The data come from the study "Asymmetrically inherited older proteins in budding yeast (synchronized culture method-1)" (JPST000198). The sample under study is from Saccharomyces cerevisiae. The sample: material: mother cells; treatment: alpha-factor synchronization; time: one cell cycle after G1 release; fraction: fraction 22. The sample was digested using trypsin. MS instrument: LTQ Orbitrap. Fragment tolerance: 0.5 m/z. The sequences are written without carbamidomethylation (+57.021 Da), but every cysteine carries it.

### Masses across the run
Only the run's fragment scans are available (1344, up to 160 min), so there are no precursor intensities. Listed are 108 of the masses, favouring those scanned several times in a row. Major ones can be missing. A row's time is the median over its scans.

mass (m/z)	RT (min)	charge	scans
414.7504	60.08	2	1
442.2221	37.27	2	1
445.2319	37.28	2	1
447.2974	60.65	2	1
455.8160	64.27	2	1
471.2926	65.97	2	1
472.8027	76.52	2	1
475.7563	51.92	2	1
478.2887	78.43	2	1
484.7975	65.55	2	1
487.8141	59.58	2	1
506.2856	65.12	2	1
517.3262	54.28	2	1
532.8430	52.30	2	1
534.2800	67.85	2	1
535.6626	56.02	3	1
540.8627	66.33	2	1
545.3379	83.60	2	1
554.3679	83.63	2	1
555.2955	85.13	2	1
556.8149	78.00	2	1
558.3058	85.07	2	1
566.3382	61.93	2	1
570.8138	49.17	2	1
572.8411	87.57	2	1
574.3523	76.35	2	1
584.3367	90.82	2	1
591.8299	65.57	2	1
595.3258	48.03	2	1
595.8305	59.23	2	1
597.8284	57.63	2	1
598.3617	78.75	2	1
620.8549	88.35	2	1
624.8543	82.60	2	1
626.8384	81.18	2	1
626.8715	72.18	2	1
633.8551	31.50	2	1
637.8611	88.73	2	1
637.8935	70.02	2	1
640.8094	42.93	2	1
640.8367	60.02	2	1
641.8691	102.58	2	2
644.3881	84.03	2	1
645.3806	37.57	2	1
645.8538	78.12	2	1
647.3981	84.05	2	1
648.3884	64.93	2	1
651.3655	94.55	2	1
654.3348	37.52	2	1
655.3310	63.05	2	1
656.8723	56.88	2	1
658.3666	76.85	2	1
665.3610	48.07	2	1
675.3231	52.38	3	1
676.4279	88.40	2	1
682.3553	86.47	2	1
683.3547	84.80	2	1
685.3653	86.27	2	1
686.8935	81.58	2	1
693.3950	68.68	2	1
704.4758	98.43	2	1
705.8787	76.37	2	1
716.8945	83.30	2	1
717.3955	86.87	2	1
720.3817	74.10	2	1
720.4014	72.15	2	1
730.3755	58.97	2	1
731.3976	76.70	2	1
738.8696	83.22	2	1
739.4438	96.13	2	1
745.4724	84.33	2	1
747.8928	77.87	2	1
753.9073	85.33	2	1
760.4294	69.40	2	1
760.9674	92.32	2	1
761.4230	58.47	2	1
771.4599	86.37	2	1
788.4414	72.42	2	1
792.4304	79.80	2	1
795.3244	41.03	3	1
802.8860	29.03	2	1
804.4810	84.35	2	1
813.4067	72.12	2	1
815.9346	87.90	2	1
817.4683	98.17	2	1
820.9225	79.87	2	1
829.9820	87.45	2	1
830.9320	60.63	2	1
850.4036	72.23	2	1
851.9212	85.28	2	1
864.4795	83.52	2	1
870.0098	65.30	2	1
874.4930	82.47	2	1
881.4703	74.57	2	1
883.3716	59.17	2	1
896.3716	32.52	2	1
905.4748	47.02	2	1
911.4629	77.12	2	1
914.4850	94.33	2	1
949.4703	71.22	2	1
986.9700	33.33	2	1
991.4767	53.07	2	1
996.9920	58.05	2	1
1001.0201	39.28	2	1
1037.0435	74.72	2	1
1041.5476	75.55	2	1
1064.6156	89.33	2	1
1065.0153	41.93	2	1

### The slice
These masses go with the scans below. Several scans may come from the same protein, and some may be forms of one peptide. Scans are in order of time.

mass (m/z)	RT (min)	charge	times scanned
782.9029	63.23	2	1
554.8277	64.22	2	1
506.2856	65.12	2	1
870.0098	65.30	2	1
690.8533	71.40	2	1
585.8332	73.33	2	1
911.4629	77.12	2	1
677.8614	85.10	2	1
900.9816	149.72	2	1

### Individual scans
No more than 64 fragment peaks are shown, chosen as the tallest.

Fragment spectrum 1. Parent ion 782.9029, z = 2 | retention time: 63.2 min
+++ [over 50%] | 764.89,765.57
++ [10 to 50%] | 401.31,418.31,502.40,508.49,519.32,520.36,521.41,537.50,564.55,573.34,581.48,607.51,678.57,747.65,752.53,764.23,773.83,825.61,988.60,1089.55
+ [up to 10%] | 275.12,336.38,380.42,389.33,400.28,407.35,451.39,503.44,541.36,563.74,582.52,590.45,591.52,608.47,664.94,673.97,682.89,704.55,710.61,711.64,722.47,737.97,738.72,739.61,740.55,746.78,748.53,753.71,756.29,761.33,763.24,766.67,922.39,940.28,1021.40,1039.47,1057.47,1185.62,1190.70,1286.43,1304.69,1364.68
Peak assignments:
380.42  y3
451.39  y4
508.49  y5
607.51  y6
825.61  y8
988.60  y9
1089.55  y10
1190.70  y11
1364.68  y13
682.89  y13²⁺
740.55  b7
1057.47  b10
1185.62  b12
590.45  y6-NH3
673.97  y13-H2O²⁺
722.47  b7-H2O
773.83  precursor-H2O²⁺
608.47  y6 isotope
Plausible peptides:
1) VTSSTTYSMVGALNK(+6) | almost certain
Protein: GDP-mannose transporter 1 (VRG4, P40107) (or a close relative)

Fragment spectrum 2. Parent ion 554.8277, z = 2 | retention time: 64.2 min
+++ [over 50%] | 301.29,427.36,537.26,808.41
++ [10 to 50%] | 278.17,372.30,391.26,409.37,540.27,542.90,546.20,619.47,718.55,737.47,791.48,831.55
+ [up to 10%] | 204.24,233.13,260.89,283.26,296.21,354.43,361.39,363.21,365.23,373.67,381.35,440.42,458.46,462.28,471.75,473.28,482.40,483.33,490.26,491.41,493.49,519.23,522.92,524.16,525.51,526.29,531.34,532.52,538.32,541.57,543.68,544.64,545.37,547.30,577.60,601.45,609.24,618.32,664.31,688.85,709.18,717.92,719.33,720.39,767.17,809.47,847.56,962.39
Peak assignments:
491.41  y5
619.47  y6
718.55  y7
831.55  y8
278.17  b2
391.26  b3
490.26  b4
618.32  b5
363.21  a3
462.28  a4
546.20  precursor-H2O²⁺
Plausible peptides:
1) YNIVQLAPGK(+6) | almost certain
Protein: Guanine nucleotide exchange factor SRM1 (SRM1, P21827)

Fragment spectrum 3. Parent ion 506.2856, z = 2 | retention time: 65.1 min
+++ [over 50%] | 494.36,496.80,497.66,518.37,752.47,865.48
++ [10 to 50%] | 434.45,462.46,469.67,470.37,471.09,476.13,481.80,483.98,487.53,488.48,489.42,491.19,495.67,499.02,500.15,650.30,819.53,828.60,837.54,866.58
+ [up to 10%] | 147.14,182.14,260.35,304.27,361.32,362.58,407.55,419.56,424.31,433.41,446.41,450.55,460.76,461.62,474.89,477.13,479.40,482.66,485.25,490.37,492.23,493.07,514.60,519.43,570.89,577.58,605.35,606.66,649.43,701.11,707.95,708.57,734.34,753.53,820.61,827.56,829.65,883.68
Peak assignments:
147.14  y1
260.35  y2
407.55  y3
494.36  y4
708.57  y6
304.27  b2
518.37  b4
605.35  b5
752.47  b6
865.48  b7
734.34  b6-H2O
837.54  a7
496.80  precursor-H2O²⁺
519.43  b4 isotope
753.53  b6 isotope
866.58  b7 isotope
Plausible peptides:
1) FRVDSFIK | highly likely
Protein: Actin-related protein 2/3 complex subunit 2 (ARC35, P53731)

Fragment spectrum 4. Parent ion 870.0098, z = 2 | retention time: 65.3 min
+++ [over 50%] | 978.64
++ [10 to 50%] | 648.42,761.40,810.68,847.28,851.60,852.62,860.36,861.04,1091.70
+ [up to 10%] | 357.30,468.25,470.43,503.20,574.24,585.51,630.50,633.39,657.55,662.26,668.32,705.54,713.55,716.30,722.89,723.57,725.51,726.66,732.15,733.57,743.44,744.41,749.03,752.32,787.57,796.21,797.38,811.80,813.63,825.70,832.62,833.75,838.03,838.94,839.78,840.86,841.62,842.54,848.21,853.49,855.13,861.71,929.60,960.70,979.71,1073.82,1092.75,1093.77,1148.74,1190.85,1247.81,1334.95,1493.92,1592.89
Peak assignments:
585.51  y5
713.55  y6
810.68  y7
978.64  y9
1091.70  y10
1190.85  y11
1247.81  y12
1334.95  y13
732.15  y14²⁺
813.63  y15²⁺
648.42  b6
761.40  b7
929.60  b9
1493.92  b14
1592.89  b15
357.30  y3-H2O
470.43  y4-H2O
960.70  y9-H2O
1073.82  y10-H2O
630.50  b6-H2O
743.44  b7-H2O
841.62  b8-NH3
733.57  a7
861.04  precursor-H2O²⁺
811.80  y7 isotope
842.54  b8-NH3 isotope
979.71  y9 isotope
1092.75  y10 isotope
Plausible peptides:
1) IYQSGVIPAPKPIEVK | almost certain
Protein: Serine/threonine-protein kinase RIO1 (RIO1, Q12196)

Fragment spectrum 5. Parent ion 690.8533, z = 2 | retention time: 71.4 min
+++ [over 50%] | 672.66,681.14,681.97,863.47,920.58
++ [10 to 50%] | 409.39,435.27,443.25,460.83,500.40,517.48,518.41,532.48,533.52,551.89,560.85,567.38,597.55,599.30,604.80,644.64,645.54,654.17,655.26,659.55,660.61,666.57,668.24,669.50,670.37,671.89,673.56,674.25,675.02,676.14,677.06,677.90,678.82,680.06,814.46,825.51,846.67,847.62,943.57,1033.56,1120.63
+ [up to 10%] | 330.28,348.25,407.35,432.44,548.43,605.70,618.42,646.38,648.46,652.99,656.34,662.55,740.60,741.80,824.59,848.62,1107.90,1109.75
Peak assignments:
407.35  y3
567.38  y4
863.47  y7
432.44  y7²⁺
920.58  y8
460.83  y8²⁺
1033.56  y9
517.48  y9²⁺
1120.63  y10
560.85  y10²⁺
348.25  b3
518.41  b5
814.46  b8
330.28  b3-H2O
443.25  b4-H2O
500.40  b5-H2O
681.97  precursor-H2O²⁺
Plausible peptides:
1) IFSLGPAQCPYK | almost certain
Protein: RNA polymerase II transcription factor B subunit 3 (TFB3, Q03290)

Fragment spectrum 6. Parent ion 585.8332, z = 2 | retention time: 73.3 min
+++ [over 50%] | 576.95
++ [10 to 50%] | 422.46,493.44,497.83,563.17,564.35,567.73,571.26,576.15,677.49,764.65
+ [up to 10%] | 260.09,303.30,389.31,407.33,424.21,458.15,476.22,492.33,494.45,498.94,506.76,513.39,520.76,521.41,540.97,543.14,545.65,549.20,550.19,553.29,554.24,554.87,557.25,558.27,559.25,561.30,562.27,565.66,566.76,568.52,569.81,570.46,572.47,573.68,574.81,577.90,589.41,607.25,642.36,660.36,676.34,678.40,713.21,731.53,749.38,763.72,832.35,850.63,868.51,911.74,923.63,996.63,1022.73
Peak assignments: no assignments
Plausible peptides: unassigned

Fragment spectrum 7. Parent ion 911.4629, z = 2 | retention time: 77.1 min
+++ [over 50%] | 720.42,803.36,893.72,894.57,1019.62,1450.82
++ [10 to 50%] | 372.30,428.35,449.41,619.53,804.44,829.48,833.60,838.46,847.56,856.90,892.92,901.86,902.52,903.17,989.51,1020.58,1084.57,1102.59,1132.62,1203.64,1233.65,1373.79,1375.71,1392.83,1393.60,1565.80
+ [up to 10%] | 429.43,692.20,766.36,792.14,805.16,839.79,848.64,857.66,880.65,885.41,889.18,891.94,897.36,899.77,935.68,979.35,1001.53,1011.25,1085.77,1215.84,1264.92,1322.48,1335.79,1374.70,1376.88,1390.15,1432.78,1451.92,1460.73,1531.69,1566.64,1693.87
Peak assignments:
449.41  y5
619.53  y7
720.42  y8
833.60  y9
1019.62  y10
1132.62  y11
1233.65  y12
1450.82  y14
1565.80  y15
1693.87  y16
847.56  y16²⁺
372.30  b3
803.36  b7
989.51  b8
1102.59  b9
1203.64  b10
1373.79  b12
1460.73  b13
1531.69  b14
1001.53  y10-H2O
1215.84  y12-H2O
1375.71  y13-H2O
1084.57  b9-H2O
829.48  b16-H2O²⁺
838.46  b16²⁺ or y16-H2O²⁺
902.52  precursor-H2O²⁺
804.44  b7 isotope
1020.58  y10 isotope
1374.70  b12 isotope
1376.88  y13-H2O isotope
1451.92  y14 isotope
1566.64  y15 isotope
Plausible peptides:
1) KQDGCTIWLTGLSASGK | almost certain
Protein: Adenylyl-sulfate kinase (MET14, Q02196)

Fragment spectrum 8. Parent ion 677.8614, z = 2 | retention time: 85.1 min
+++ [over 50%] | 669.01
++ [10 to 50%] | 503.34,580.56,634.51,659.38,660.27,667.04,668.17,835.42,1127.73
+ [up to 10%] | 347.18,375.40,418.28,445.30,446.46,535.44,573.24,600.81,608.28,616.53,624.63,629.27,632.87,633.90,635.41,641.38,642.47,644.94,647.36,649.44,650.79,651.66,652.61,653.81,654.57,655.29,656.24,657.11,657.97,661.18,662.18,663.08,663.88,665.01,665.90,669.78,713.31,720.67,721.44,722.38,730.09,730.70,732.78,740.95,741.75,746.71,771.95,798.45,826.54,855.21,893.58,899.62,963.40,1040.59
Peak assignments:
375.40  y3
446.46  y4
503.34  y5
616.53  y6
893.58  y8
1040.59  y9
1127.73  y10
445.30  b4-NH3
721.44  b6-H2O
835.42  b7-NH3
669.01  precursor-H2O²⁺
Plausible peptides:
1) QVSFYNIGASLR | almost certain
Protein: CDC48-associated ubiquitin-like/zinc finger protein 1 (CUZ1, P53899)

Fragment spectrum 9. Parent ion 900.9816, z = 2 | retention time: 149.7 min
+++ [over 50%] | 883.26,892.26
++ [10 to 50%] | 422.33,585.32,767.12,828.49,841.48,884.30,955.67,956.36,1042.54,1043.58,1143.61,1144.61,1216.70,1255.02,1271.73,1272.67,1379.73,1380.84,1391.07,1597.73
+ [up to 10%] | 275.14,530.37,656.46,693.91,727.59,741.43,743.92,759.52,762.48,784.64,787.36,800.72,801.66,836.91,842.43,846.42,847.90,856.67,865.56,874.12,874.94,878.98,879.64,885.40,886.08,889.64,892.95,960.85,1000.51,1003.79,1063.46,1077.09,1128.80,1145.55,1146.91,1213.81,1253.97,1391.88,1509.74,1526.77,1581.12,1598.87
Peak assignments: no assignments
Plausible peptides: no reliable match

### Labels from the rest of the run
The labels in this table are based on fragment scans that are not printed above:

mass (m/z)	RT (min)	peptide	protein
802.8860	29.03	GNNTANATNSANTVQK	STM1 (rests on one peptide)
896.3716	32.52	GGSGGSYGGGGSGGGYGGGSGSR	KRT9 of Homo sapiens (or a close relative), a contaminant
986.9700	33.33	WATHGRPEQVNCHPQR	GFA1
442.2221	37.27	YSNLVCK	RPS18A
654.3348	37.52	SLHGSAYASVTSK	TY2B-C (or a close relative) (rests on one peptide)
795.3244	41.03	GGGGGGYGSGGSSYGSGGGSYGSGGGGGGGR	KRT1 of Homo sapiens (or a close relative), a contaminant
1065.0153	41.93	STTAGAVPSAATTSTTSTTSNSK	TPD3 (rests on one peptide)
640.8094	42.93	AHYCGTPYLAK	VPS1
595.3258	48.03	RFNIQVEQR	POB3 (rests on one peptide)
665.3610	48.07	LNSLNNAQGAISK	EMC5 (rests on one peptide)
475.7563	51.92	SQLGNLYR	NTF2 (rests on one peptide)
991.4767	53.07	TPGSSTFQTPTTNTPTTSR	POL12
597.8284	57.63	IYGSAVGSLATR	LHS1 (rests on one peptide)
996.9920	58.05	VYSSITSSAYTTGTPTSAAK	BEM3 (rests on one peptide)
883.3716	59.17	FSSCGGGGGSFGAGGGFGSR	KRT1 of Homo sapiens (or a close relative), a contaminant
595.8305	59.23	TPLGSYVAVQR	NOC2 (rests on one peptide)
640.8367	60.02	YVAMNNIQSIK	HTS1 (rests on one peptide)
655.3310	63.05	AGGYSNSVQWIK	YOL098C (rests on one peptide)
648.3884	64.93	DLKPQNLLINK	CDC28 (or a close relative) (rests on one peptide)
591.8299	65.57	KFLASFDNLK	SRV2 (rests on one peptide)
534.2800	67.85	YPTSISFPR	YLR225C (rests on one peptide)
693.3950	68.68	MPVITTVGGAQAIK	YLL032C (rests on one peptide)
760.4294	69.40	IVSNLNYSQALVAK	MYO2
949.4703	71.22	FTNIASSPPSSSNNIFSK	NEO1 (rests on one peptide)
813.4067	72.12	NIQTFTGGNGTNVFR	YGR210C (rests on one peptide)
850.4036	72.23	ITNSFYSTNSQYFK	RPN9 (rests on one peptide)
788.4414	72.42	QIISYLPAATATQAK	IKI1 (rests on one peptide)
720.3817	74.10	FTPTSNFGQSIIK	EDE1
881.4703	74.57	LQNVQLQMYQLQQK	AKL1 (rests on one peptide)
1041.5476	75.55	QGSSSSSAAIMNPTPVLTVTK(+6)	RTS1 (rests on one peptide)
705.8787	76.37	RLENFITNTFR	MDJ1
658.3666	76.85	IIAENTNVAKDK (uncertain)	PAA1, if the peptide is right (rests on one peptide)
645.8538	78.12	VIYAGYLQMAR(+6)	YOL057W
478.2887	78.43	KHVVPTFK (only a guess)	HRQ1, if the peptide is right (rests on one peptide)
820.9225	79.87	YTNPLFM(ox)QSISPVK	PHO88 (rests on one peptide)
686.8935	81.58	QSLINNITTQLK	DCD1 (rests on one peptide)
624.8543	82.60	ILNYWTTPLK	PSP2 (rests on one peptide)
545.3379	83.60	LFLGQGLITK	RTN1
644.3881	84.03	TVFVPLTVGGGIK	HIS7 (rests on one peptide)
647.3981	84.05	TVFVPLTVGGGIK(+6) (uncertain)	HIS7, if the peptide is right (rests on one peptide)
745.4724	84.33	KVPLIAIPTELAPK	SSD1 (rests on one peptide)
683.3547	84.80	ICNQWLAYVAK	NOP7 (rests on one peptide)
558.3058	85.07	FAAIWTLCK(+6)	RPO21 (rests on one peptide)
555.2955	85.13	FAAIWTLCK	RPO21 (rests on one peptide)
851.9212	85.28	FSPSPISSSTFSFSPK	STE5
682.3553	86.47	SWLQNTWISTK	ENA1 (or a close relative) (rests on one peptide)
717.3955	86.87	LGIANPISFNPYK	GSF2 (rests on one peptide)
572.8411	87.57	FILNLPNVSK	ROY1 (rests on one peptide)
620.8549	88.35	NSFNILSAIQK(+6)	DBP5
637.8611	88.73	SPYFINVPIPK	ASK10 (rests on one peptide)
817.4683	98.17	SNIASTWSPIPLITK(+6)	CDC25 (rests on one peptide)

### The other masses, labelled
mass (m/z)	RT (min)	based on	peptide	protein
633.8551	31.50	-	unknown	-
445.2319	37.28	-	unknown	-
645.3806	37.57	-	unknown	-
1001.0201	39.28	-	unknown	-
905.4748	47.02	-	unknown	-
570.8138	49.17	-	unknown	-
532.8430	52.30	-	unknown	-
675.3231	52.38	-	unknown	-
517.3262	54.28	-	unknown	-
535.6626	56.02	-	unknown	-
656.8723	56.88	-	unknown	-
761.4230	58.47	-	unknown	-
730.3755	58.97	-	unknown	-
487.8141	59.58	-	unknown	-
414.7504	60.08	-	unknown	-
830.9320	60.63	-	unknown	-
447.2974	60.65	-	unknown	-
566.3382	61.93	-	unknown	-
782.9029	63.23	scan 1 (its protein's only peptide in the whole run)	VTSSTTYSMVGALNK(+6)	VRG4 (or a close relative) (rests on one peptide)
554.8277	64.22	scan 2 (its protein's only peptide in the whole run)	YNIVQLAPGK(+6)	SRM1 (rests on one peptide)
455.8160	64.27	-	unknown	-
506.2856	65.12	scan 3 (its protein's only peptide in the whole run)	FRVDSFIK	ARC35 (rests on one peptide)
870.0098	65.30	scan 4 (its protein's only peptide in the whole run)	IYQSGVIPAPKPIEVK	RIO1 (rests on one peptide)
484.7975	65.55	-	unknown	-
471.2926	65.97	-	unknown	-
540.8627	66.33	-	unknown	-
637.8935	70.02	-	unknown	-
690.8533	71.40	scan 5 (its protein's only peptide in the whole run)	IFSLGPAQCPYK	TFB3 (rests on one peptide)
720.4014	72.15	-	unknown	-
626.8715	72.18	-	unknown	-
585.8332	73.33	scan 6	unknown	-
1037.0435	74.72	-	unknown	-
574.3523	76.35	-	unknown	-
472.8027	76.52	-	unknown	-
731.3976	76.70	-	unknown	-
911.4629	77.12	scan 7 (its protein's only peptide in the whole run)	KQDGCTIWLTGLSASGK	MET14 (rests on one peptide)
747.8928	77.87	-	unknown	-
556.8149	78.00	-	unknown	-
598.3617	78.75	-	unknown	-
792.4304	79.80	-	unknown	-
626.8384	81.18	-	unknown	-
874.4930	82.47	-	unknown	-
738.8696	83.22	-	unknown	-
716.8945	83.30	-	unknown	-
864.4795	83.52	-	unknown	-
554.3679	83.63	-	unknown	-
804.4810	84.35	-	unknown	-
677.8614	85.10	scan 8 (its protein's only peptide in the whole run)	QVSFYNIGASLR	CUZ1 (rests on one peptide)
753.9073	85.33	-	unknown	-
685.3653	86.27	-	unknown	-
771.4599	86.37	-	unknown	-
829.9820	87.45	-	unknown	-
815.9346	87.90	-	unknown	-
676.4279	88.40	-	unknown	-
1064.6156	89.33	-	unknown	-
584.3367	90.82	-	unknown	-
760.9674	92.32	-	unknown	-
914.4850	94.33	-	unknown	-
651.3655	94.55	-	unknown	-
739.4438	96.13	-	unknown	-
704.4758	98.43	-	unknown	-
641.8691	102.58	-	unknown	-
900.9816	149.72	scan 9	unknown	-